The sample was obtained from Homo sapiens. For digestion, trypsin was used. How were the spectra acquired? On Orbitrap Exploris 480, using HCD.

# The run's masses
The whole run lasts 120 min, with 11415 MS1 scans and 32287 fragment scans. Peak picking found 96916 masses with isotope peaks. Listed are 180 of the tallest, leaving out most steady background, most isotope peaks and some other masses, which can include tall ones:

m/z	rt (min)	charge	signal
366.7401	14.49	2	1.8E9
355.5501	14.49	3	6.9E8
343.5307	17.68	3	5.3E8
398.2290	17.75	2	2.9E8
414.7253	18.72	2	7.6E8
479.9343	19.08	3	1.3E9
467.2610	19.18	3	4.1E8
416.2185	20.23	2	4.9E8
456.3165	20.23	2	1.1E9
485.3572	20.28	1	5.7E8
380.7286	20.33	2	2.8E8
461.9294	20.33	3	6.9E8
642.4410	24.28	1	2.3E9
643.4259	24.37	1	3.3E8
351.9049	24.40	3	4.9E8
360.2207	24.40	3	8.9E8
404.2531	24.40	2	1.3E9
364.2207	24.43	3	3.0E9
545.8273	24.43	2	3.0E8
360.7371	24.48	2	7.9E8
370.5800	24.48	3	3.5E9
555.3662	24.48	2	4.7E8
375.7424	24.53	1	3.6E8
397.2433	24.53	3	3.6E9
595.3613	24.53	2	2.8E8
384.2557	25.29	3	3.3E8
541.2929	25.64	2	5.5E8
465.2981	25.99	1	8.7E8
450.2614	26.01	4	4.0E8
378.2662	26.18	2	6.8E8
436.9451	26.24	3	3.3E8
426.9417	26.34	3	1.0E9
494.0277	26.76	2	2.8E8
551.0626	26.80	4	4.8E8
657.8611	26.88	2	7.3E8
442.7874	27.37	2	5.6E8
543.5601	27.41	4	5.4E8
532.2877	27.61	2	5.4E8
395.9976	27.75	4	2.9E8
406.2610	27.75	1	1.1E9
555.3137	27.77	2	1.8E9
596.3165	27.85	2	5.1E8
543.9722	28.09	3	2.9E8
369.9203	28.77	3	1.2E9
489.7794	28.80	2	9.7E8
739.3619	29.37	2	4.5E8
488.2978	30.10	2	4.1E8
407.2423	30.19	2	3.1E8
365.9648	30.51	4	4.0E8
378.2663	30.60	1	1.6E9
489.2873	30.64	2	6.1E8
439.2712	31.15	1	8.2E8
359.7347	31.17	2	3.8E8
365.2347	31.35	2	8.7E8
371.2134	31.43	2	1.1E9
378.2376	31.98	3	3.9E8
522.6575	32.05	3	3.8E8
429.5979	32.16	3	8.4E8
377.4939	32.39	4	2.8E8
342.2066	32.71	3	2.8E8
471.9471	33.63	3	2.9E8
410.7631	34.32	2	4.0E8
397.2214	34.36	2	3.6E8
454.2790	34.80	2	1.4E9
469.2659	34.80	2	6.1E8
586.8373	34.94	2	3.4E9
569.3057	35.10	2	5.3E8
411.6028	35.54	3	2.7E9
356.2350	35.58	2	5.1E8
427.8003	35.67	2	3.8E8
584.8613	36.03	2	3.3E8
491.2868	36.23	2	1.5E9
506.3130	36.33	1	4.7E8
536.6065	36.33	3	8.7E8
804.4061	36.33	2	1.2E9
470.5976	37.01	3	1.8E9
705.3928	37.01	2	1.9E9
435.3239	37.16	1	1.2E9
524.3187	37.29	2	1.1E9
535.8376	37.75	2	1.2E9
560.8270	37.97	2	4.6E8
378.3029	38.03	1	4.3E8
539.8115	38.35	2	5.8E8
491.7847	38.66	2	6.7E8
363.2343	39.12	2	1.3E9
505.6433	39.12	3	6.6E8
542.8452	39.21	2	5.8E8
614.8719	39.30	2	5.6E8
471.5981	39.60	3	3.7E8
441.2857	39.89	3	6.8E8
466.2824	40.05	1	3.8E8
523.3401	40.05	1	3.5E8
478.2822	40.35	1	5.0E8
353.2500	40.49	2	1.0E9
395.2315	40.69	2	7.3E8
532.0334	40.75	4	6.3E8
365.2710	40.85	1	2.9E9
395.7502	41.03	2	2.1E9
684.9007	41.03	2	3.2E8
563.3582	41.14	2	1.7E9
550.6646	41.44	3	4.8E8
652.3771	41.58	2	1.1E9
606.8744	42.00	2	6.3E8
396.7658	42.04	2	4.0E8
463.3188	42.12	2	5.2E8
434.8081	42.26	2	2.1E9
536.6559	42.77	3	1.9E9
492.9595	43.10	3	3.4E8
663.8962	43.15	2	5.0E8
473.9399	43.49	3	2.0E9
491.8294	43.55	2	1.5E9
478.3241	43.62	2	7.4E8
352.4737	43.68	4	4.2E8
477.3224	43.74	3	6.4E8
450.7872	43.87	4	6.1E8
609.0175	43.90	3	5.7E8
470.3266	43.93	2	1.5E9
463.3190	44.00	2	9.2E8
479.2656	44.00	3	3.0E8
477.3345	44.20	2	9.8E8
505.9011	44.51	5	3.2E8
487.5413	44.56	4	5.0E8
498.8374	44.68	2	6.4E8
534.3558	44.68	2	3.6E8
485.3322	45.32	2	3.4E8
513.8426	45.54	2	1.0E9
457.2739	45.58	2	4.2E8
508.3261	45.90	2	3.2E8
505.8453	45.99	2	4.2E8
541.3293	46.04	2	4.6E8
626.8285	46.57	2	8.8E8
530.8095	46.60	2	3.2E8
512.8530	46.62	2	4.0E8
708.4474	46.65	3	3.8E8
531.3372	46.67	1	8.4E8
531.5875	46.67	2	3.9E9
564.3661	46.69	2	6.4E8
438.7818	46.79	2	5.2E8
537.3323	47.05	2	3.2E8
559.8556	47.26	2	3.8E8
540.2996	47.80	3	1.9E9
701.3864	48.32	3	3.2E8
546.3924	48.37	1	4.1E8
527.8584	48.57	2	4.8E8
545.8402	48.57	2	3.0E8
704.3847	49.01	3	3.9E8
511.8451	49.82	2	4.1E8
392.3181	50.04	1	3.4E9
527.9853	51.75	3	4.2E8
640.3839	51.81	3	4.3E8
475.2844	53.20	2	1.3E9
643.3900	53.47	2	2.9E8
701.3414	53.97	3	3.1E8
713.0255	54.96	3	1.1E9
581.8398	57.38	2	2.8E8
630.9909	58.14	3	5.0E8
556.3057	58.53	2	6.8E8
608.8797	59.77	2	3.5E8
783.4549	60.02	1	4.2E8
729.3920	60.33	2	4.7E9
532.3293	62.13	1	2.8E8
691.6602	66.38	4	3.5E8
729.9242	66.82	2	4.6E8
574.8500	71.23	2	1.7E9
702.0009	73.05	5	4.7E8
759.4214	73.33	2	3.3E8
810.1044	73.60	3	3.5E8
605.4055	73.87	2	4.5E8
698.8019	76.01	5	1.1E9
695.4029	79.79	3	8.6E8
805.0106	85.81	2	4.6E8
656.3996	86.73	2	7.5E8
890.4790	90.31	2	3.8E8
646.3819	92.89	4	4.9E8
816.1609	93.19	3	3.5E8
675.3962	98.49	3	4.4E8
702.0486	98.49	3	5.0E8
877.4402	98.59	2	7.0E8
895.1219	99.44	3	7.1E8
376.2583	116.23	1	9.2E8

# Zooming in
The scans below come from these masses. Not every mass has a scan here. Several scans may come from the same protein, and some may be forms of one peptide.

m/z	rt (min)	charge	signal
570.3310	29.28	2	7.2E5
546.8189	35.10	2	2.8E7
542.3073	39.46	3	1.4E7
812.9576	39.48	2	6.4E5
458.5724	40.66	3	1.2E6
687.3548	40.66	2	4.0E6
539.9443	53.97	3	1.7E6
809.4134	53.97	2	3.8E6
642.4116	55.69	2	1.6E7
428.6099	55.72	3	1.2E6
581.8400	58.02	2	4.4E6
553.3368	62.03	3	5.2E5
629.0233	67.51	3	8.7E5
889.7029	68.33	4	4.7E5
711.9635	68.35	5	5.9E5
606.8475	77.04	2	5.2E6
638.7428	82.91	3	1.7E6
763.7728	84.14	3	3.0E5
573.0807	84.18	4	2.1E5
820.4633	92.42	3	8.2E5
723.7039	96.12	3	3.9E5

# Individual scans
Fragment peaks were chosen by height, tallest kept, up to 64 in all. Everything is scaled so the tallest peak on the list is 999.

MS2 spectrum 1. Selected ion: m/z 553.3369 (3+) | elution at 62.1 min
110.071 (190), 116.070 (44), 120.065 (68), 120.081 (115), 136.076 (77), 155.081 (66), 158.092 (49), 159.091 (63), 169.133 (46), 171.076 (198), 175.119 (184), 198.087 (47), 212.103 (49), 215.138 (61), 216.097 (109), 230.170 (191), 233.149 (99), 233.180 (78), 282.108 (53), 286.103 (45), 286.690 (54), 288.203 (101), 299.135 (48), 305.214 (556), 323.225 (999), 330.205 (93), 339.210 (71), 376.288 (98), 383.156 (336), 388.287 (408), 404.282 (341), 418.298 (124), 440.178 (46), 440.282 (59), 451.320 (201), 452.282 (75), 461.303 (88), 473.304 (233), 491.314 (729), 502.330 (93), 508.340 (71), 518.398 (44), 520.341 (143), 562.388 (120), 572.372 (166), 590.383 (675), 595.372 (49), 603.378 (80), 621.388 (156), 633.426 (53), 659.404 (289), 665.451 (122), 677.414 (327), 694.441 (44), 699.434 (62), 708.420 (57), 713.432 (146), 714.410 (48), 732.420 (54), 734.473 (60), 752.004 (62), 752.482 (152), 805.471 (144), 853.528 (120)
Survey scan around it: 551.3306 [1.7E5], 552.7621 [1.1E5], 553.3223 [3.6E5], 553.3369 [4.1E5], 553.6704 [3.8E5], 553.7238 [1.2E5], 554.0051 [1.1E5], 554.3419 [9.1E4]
Peak assignments:
mz,ion
120.065,y1
198.087,internal SQ-H2O
215.138,y2-H2O
216.097,internal SQ
233.149,y2
305.214,cleaved tag
376.288,a1
404.282,b1
473.304,b2-H2O
491.314,b2
502.330,internal SK(+304.21)-H2O
520.341,internal SK(+304.21)
562.388,a3
572.372,b3-H2O
590.383,b3
603.378,internal TSK(+304.21)-H2O
621.388,internal TSK(+304.21)
633.426,internal SK(+304.21)L
659.404,b4-H2O
665.451,y3
677.414,b4
713.432,b8^2
734.473,y4-H2O
752.482,y4
805.471,b5
853.528,y5
Plausible peptides:
  (+304.21)-VSVSQTSK(+304.21)LT - firm

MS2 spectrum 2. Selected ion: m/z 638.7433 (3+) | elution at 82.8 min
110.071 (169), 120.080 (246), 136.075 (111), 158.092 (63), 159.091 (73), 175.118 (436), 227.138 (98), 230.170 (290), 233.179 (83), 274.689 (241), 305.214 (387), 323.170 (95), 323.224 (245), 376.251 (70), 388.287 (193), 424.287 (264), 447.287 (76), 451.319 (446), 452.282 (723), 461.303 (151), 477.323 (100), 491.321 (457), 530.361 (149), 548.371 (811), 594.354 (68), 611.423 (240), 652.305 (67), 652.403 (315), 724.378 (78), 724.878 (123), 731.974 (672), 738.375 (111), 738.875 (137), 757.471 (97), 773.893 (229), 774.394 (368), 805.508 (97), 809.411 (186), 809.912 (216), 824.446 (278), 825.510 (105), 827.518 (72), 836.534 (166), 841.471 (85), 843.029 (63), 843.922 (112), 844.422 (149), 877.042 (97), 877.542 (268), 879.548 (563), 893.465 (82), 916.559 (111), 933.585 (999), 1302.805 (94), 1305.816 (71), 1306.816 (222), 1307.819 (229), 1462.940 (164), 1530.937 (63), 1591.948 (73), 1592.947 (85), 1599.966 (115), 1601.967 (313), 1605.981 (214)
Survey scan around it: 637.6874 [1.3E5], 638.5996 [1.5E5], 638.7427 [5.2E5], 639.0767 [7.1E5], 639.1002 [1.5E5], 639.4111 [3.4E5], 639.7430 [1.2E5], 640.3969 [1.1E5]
Peak assignments:
mz,ion
120.080,immonium F
158.092,y1-NH3
175.118,y1
305.214,cleaved tag
323.170,internal PPQ
424.287,a1
452.282,b1
491.321,b3^2
611.423,y5
652.403,b6^2
731.974,y10^2
757.471,b8^2
836.534,y7
916.559,y8-NH3
933.585,y8
1462.940,y10
Plausible peptides:
  (+304.21)-FPK(+304.21)PPQPIILR - firm

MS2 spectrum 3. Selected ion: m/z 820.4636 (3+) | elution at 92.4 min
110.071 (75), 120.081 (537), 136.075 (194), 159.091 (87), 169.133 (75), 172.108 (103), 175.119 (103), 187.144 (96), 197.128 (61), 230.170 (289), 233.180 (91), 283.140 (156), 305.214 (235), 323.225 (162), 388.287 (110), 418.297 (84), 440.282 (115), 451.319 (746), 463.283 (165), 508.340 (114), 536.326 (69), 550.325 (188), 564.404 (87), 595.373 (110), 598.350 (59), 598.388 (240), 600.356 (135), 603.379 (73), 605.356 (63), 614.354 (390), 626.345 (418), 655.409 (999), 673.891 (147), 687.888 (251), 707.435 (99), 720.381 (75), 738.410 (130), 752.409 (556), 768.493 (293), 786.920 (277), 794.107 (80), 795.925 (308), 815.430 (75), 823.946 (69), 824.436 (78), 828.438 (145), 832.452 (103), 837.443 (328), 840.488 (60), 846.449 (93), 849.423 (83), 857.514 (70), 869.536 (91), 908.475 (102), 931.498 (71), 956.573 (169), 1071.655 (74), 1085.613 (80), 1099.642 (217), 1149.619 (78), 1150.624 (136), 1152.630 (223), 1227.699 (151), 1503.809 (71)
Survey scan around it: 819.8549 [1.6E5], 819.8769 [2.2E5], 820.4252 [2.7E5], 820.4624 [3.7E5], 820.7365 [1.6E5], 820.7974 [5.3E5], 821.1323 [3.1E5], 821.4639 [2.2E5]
Peak assignments:
mz,ion
120.081,immonium F
305.214,cleaved tag
451.319,y1
550.325,b7^2
598.388,y2
614.354,b8^2
655.409,y3
687.888,b9^2
752.409,b10^2
768.493,y4
786.920,b11-H2O^2
795.925,b11^2
837.443,b12-H2O^2
840.488,b5-NH3
846.449,b12^2
857.514,b5
869.536,y5
931.498,b14^2
956.573,y6
1085.613,y7
1099.642,b7
1227.699,b8
1503.809,b10
Plausible peptides:
  (+304.21)-VRPAELEQFESTIGFK(+304.21) - firm

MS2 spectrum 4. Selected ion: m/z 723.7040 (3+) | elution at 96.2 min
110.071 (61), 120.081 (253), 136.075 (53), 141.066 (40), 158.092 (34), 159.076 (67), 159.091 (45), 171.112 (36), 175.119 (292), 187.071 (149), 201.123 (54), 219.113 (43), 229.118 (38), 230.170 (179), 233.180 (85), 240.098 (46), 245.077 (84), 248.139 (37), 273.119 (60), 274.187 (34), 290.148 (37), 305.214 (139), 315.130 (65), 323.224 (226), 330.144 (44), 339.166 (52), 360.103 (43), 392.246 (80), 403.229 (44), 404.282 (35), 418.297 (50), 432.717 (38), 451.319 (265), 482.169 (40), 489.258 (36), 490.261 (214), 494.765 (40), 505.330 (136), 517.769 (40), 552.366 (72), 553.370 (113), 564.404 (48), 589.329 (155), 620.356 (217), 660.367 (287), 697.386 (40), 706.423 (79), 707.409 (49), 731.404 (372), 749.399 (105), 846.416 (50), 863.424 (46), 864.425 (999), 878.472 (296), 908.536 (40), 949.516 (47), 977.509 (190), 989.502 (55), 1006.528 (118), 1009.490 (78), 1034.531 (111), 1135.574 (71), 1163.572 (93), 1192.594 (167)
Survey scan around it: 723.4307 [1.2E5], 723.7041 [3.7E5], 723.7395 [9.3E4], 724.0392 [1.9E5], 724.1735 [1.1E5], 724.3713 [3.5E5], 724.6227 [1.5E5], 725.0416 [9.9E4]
Peak assignments:
mz,ion
120.081,immonium F
158.092,y1-NH3
159.076,internal GE-CO
171.112,internal IG
175.119,y1
187.071,internal GE
201.123,internal SL
219.113,internal FA
229.118,internal ID
245.077,internal DE
273.119,y2-NH3
290.148,y2
305.214,cleaved tag
315.130,internal GEQ
360.103,internal DED
392.246,b1
403.229,y3
490.261,y4
494.765,y9-H2O^2
505.330,b2
589.329,y5
620.356,b3
660.367,y6
731.404,y7
749.399,b4
846.416,b5-H2O
864.425,b5
878.472,y8
949.516,a6
977.509,b6
989.502,y9-NH3
1006.528,y9
1034.531,b7
1135.574,y10
1163.572,b8
1192.594,y11
Plausible peptides:
  (+304.21)-SIDEDIGEQFAAVSLDR - firm

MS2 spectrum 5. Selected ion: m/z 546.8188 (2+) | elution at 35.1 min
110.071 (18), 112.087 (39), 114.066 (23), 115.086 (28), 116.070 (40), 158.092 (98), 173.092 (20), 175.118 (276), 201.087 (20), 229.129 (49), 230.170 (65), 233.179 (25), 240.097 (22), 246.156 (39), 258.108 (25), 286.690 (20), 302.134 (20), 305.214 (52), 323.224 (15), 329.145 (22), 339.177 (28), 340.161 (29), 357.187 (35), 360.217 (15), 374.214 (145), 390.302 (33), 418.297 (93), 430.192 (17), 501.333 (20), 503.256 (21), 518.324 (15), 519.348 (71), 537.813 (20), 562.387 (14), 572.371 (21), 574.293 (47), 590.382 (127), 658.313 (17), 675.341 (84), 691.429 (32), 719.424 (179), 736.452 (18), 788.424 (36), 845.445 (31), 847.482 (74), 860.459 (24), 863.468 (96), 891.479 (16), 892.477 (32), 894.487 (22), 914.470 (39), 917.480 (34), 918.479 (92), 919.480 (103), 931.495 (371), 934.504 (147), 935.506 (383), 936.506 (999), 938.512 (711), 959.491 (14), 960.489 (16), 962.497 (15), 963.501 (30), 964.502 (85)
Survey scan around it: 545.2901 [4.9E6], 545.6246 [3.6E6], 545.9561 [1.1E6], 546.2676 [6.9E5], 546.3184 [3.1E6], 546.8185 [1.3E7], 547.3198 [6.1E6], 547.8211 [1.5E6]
Peak assignments:
mz,ion
112.087,immonium R-NH3
158.092,y1-NH3
175.118,y1
229.129,y2-NH3
246.156,y2
302.134,internal TAE
305.214,cleaved tag
329.145,internal AEQ
357.187,y3-NH3
374.214,y3
390.302,a1
418.297,b1
430.192,internal TAEQ
501.333,b2-H2O
503.256,y4
519.348,b2
537.813,parent-H2O^2
562.387,a3
572.371,b3-H2O
574.293,y5
590.382,b3
658.313,y6-NH3
675.341,y6
691.429,a4
719.424,b4
847.482,b5
Plausible peptides:
  (+304.21)-LTAEQAR - firm

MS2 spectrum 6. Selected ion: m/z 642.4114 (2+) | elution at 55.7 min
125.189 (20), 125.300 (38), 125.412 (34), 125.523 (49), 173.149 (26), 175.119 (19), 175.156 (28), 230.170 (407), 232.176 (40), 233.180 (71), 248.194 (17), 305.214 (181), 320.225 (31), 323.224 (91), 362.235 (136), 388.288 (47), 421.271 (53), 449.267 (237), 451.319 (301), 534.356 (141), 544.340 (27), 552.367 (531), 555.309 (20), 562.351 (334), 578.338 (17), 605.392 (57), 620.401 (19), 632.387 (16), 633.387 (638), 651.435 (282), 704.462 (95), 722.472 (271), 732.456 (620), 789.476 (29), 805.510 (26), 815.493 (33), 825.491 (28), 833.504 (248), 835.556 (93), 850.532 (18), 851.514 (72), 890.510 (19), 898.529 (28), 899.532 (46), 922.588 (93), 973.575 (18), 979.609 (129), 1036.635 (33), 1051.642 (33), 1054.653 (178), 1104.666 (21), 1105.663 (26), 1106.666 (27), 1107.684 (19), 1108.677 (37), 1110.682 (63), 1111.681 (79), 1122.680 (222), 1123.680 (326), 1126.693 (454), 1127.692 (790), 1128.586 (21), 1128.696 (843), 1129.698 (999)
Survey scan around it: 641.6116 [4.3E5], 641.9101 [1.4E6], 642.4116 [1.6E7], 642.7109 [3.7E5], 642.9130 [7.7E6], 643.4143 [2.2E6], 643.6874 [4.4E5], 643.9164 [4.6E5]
Peak assignments:
mz,ion
305.214,cleaved tag
362.235,b1
421.271,a2
449.267,b2
451.319,y1
534.356,a3
544.340,b3-H2O
562.351,b3
605.392,a4
633.387,b4
651.435,y3
704.462,y4-H2O
722.472,y4
805.510,a6
815.493,b6-H2O
833.504,b6
835.556,y5
922.588,y6
Plausible peptides:
  (+304.21)-GSLAISK(+304.21) - good

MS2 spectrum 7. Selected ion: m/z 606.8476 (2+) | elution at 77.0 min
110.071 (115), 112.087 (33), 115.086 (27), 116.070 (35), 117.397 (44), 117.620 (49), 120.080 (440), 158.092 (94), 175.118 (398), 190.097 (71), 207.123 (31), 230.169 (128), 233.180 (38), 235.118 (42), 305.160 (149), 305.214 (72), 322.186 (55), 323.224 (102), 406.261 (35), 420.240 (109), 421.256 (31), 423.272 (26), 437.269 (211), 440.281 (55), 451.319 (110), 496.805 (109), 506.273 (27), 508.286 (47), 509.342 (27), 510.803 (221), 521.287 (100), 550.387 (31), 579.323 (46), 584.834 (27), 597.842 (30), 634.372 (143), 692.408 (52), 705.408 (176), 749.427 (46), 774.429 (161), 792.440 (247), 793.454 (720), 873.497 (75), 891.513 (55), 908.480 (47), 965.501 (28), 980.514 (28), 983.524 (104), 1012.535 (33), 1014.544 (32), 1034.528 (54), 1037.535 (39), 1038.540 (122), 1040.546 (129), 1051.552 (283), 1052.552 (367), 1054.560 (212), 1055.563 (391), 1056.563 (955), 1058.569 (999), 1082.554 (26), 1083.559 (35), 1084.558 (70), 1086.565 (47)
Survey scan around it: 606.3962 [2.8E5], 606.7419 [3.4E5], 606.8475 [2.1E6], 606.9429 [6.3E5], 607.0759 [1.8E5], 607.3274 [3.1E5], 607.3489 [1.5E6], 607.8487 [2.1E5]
Peak assignments:
mz,ion
112.087,immonium R-NH3
120.080,immonium F
158.092,y1-NH3
175.118,y1
305.160,y2-NH3
305.214,cleaved tag
322.186,y2
420.240,b1
421.256,y3
508.286,y4
521.287,b2
579.323,y5
597.842,parent-H2O^2
634.372,b3
692.408,y6
705.408,b4
774.429,b5-H2O
792.440,b5
793.454,y7
873.497,b6-H2O
891.513,b6
Plausible peptides:
  (+304.21)-DTLASVFR - firm

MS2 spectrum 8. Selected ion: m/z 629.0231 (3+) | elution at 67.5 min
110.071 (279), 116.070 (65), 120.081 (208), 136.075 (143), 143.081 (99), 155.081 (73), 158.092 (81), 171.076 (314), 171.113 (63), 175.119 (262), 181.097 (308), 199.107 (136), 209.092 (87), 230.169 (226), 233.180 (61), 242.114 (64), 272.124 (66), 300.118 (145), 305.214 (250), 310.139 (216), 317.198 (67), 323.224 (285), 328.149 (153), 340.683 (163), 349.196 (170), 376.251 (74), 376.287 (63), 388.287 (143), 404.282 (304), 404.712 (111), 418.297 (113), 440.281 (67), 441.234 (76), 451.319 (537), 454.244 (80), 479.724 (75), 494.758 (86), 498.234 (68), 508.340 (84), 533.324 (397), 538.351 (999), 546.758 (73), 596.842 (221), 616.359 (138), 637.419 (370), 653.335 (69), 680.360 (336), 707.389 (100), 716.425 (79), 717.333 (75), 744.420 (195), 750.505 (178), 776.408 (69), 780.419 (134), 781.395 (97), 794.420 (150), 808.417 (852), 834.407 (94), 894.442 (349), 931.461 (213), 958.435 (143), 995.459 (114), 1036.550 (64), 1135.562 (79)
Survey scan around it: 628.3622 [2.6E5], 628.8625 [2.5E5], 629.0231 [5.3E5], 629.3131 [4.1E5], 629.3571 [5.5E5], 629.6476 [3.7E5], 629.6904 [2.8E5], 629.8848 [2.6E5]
Peak assignments:
mz,ion
305.214,cleaved tag
310.139,internal PTE-H2O
328.149,internal PTE
376.287,a1
404.282,b1
440.281,y5^2
441.234,internal PTEL
451.319,y1
533.324,b2
538.351,y2
616.359,b3-CH4SO
637.419,y3
680.360,b3
744.420,b4-CH4SO
750.505,y4
780.419,a4
808.417,b4
1135.562,b7
Plausible peptides:
  (+304.21)-VEM(+15.99)QPTELVSK(+304.21) - firm

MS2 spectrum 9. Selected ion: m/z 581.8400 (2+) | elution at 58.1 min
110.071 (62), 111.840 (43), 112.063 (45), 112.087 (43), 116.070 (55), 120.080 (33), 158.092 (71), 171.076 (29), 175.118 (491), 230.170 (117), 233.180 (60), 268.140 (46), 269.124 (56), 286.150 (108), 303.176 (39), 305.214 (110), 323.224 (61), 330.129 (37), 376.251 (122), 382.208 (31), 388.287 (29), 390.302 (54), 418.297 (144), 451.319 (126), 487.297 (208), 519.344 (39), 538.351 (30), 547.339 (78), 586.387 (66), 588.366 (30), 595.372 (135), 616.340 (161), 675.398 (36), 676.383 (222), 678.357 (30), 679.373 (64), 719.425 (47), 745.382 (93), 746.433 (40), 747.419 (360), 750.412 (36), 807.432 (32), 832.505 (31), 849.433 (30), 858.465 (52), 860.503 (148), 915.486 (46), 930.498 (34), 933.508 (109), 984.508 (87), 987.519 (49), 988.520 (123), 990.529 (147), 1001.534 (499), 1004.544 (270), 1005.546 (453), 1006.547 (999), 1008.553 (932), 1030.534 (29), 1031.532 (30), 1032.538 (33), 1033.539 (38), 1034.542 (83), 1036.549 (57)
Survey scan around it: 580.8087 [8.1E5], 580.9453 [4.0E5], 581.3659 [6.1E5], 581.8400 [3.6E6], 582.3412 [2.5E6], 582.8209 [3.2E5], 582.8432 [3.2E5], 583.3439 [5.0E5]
Peak assignments:
mz,ion
112.087,immonium R-NH3
158.092,y1-NH3
175.118,y1
286.150,y2-NH3
303.176,y2
305.214,cleaved tag
330.129,internal EEA
390.302,a1
418.297,b1
487.297,y4
519.344,a2
547.339,b2
616.340,y5
676.383,b3
719.425,a4
745.382,y6
747.419,b4
832.505,a5
860.503,b5
Plausible peptides:
  (+304.21)-LEEALQR - firm

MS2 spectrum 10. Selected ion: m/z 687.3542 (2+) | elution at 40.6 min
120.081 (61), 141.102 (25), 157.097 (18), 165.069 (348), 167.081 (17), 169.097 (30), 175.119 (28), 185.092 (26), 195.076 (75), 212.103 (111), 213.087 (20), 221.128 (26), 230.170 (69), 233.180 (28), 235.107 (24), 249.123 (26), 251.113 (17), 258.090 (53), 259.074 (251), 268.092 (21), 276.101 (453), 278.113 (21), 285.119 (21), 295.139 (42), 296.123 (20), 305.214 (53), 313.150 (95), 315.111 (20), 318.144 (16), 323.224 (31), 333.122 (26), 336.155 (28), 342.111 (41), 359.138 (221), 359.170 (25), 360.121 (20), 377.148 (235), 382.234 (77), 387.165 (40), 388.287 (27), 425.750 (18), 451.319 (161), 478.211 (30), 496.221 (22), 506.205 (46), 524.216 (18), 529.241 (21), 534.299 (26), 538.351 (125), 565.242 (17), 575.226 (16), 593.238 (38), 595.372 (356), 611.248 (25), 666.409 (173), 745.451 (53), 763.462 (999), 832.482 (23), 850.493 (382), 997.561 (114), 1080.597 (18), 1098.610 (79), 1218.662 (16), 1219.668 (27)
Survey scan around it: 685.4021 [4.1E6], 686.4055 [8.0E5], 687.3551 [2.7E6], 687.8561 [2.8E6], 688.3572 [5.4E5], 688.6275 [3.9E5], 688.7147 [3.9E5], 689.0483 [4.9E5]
Peak assignments:
mz,ion
120.081,immonium F
141.102,internal PA-CO
157.097,internal SP-CO
167.081,internal SP-H2O
169.097,internal PA
185.092,internal SP
212.103,b2-CH4SO
221.128,internal TF-CO
235.107,internal FS
249.123,internal TF
258.090,b2-H2O
259.074,b2-NH3
276.101,b2
305.214,cleaved tag
313.150,b3-CH4SO
318.144,internal TFS-H2O
336.155,internal TFS
359.138,b3-H2O
360.121,b3-NH3
377.148,b3
382.234,y5^2
425.750,y6^2
451.319,y1
496.221,a4
506.205,b4-H2O
524.216,b4
538.351,y2
593.238,b5-H2O
595.372,y3
611.248,b5
666.409,y4
745.451,y5-H2O
763.462,y5
832.482,y6-H2O
850.493,y6
997.561,y7
1080.597,y8-H2O
1098.610,y8
Plausible peptides:
  M(+15.99)QTFSPAGSK(+304.21) - firm

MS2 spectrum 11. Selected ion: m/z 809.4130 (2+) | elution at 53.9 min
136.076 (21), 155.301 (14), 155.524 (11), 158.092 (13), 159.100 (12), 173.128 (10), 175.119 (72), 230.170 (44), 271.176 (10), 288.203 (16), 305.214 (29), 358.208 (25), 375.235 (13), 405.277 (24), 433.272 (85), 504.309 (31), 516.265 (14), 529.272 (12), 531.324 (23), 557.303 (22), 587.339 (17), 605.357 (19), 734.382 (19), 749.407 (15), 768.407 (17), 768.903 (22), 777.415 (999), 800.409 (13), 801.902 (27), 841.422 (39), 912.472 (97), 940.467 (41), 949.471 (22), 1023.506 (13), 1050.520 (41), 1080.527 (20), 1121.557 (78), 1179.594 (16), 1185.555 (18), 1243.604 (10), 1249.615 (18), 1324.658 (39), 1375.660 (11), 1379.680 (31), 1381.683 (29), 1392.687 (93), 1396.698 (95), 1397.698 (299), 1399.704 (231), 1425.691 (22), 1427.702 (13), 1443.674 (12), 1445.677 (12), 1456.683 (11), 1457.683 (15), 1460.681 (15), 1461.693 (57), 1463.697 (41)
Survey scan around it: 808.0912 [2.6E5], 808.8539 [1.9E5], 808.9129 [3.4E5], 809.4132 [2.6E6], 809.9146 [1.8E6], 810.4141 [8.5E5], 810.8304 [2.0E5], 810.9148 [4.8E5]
Peak assignments:
mz,ion
136.076,immonium Y
158.092,y1-NH3
175.119,y1
271.176,y2-NH3
288.203,y2
305.214,cleaved tag
358.208,y3-NH3
375.235,y3
405.277,a1
433.272,b1
504.309,b2
531.324,y5
605.357,b3
777.415,parent-CH4SO^2
800.409,parent-H2O^2
841.422,y7
912.472,a6
940.467,b6
949.471,y9-CH4SO
1023.506,b7-CH4SO
1050.520,y10-CH4SO
1080.527,b8-CH4SO
1121.557,y11-CH4SO
1179.594,b9-CH4SO
1185.555,y11
1425.691,b11-H2O
Plausible peptides:
  (+304.21)-QATGDYM(+15.99)GVSLR - firm

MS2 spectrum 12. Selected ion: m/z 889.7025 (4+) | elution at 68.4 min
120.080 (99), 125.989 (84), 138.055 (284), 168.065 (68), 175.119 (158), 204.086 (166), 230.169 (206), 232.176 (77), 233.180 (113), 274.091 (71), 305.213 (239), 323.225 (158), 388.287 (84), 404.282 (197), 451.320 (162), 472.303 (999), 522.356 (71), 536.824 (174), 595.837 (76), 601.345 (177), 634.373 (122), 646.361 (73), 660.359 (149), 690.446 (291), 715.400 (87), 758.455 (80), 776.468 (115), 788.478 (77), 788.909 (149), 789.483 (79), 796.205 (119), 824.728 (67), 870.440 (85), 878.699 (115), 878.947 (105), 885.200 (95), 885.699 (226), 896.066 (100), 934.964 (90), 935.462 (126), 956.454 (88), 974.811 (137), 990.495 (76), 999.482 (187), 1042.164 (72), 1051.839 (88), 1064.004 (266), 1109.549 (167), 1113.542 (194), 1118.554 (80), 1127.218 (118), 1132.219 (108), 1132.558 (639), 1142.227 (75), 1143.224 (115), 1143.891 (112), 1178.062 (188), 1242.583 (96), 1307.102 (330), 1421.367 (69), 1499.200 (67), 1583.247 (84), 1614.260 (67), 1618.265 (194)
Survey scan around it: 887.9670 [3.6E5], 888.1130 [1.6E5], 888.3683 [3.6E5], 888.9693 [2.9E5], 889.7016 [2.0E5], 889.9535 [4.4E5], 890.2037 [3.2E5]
Peak assignments:
mz,ion
305.213,cleaved tag
404.282,b1
451.320,y1
472.303,y6^2
522.356,y2
536.824,y7^2
595.837,b8^2
601.345,y8^2
634.373,b3
660.359,b9^2
690.446,y4
715.400,y10^2
788.909,b11^2
870.440,b12^2
885.200,parent-H2O^4
934.964,b13^2
935.462,b13^2 iso1
974.811,y22^3
990.495,y14^2
999.482,b14^2
1064.004,b15^2
1113.542,b16^2
1178.062,b17^2
1242.583,b18^2
1307.102,b19^2
Plausible peptides:
  (+304.21)-VTEGTIREEQEYEEEVEEEPRPAAK(+304.21) - firm

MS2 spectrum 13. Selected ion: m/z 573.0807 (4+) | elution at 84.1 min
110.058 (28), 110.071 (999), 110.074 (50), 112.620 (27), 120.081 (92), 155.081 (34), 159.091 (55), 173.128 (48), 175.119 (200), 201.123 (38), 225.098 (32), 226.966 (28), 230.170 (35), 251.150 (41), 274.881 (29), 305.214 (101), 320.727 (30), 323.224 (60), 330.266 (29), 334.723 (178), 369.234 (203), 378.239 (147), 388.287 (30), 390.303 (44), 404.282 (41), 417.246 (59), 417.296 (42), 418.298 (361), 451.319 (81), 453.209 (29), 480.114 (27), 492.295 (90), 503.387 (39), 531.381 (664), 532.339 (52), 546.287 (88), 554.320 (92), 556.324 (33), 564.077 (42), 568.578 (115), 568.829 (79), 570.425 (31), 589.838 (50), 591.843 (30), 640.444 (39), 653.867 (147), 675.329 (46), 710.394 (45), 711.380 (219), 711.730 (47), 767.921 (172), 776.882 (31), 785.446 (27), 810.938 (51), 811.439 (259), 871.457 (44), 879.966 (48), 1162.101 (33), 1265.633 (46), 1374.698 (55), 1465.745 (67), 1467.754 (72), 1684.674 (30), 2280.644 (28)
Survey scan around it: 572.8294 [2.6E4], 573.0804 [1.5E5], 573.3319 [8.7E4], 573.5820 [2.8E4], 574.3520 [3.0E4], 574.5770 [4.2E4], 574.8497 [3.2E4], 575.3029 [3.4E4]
Peak assignments:
mz,ion
110.071,immonium H
173.128,internal SL-CO
175.119,y1
201.123,internal SL
225.098,internal HS
251.150,internal LH
305.214,cleaved tag
334.723,b3^2
369.234,b4-H2O^2
378.239,b4^2
390.303,a1
417.246,y3
418.298,b1
453.209,internal HSLD
492.295,b6^2
503.387,a2
531.381,b2
546.287,y4
554.320,y6^2
556.324,b7^2
568.578,parent-H2O^4
568.829,parent-NH3^4
589.838,y7^2
591.843,b8^2
640.444,a3
653.867,y8^2
675.329,y5
711.380,y9^2
767.921,y10^2
811.439,y11^2
871.457,y12-NH3^2
879.966,y12^2
Plausible peptides:
  (+304.21)-LLHSLDQAK(+304.21)EELER - firm

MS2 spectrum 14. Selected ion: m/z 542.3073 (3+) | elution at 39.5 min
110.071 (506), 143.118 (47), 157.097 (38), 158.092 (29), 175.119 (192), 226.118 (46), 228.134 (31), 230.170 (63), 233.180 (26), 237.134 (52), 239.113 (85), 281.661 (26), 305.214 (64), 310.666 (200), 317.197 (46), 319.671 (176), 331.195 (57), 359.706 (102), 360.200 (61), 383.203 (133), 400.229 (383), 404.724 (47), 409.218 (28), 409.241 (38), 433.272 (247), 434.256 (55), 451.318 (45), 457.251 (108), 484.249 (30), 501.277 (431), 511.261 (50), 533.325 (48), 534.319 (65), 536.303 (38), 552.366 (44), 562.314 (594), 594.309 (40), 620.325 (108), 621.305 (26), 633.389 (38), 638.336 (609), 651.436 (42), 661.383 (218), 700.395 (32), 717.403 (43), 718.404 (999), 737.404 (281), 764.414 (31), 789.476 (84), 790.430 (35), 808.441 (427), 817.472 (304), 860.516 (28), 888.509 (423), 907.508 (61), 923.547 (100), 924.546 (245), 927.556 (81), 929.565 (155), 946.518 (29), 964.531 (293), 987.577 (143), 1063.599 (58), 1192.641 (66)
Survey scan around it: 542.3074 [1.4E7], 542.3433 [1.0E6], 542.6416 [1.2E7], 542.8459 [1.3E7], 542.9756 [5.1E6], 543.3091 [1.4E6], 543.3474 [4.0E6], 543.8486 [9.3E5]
Peak assignments:
mz,ion
110.071,immonium H
157.097,internal VG
158.092,y1-NH3
175.119,y1
226.118,internal PQ
228.134,internal GVA
237.134,internal VH
239.113,internal HT
305.214,cleaved tag
310.666,y5-H2O^2
319.671,y5^2
360.200,y6-H2O^2
383.203,y3-NH3
400.229,y3
404.724,y7^2
409.218,internal AVHT
433.272,b1
484.249,y4-NH3
501.277,y4
534.319,a2
536.303,parent-H2O^3
562.314,b2
620.325,y5-H2O
621.305,y5-NH3
633.389,a3
638.336,y5
661.383,b3
700.395,b4-H2O
718.404,b4
737.404,y6
789.476,a5
790.430,y7-H2O
808.441,y7
817.472,b5
860.516,a6
888.509,b6
907.508,y8
946.518,y9-H2O
964.531,y9
987.577,b7
1063.599,y10
1192.641,y11
Plausible peptides:
  (+304.21)-QEVGVAVHTPQR - firm

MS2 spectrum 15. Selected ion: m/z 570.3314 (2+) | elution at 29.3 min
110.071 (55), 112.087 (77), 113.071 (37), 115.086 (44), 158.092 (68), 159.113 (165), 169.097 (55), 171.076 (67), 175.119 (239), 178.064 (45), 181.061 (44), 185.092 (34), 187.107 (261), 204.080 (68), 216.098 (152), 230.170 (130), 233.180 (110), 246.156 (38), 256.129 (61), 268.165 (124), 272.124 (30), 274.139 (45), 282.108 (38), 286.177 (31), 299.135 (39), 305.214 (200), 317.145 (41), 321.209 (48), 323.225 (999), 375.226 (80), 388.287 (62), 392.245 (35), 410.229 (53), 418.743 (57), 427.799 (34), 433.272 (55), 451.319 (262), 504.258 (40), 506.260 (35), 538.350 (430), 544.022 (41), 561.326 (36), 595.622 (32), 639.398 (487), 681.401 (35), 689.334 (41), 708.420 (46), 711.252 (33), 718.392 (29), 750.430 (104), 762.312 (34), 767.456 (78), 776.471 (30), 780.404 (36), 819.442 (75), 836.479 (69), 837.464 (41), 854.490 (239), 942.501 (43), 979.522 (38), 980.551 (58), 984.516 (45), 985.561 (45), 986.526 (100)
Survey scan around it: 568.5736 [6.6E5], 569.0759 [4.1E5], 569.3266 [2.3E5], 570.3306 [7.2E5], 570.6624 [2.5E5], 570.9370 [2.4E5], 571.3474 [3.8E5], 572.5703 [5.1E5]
Peak assignments:
mz,ion
159.113,a2
169.097,b2-H2O
187.107,b2
216.098,internal SQ
256.129,internal SVS-H2O
268.165,b3-H2O
274.139,internal SVS
286.177,b3
299.135,internal SQT-H2O
305.214,cleaved tag
317.145,internal SQT
375.226,y4-H2O^2
418.743,y5-H2O^2
451.319,y1
538.350,y2
561.326,parent-H2O^2
639.398,y3
750.430,y4-NH3
767.456,y4
836.479,y5-H2O
837.464,y5-NH3
854.490,y5
Plausible peptides:
  VSVSQTSK(+304.21) - firm

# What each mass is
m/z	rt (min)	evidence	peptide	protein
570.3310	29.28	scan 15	VSVSQTSK(+304.21)	F9
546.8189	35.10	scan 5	(+304.21)-LTAEQAR	LAMA5
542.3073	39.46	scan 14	(+304.21)-QEVGVAVHTPQR	LAMA5
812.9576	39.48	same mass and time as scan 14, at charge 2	(+304.21)-QEVGVAVHTPQR	LAMA5
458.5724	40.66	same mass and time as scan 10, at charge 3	M(+15.99)QTFSPAGSK(+304.21)	LAMA5
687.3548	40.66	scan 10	M(+15.99)QTFSPAGSK(+304.21)	LAMA5
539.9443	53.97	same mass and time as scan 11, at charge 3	(+304.21)-QATGDYM(+15.99)GVSLR	LAMA5
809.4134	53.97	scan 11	(+304.21)-QATGDYM(+15.99)GVSLR	LAMA5
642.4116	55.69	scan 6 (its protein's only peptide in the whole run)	(+304.21)-GSLAISK(+304.21)	TTC16 (rests on one peptide)
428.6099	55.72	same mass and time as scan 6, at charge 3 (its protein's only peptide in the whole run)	(+304.21)-GSLAISK(+304.21)	TTC16 (rests on one peptide)
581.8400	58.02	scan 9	(+304.21)-LEEALQR	LAMA5 (or a close relative)
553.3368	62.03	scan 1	(+304.21)-VSVSQTSK(+304.21)LT	F9
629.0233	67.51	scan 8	(+304.21)-VEM(+15.99)QPTELVSK(+304.21)	EPB41L2
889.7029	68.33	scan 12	(+304.21)-VTEGTIREEQEYEEEVEEEPRPAAK(+304.21)	EPB41L2
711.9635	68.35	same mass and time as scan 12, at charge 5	(+304.21)-VTEGTIREEQEYEEEVEEEPRPAAK(+304.21)	EPB41L2
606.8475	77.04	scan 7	(+304.21)-DTLASVFR	LAMA5
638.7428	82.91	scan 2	(+304.21)-FPK(+304.21)PPQPIILR	LAMA5
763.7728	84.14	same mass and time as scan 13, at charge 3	(+304.21)-LLHSLDQAK(+304.21)EELER	LAMA5
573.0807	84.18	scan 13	(+304.21)-LLHSLDQAK(+304.21)EELER	LAMA5
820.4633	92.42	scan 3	(+304.21)-VRPAELEQFESTIGFK(+304.21)	EPB41L2
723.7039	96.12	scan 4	(+304.21)-SIDEDIGEQFAAVSLDR	LAMA5

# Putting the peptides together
- Scans 1 and 15: 2 peptides of Coagulation factor IX (F9, P00740). These scans cover residues 181-190 of its 461 residues.
- Scans 2, 4, 5, 7, 9, 10, 11, 13 and 14: 9 peptides of Laminin subunit alpha-5 (LAMA5, O15230). These scans cover residues 1122-1133, 1175-1181, 1225-1235, 2409-2415, 2435-2456, 2472-2481, 2789-2800 and 2819-2835 of its 3695 residues. 1 of the peptides could also come from a close relative.
- Scans 3, 8 and 12: 3 peptides of Band 4.1-like protein 2 (EPB41L2, O43491). These scans cover residues 161-171, 459-474 and 762-786 of its 1005 residues.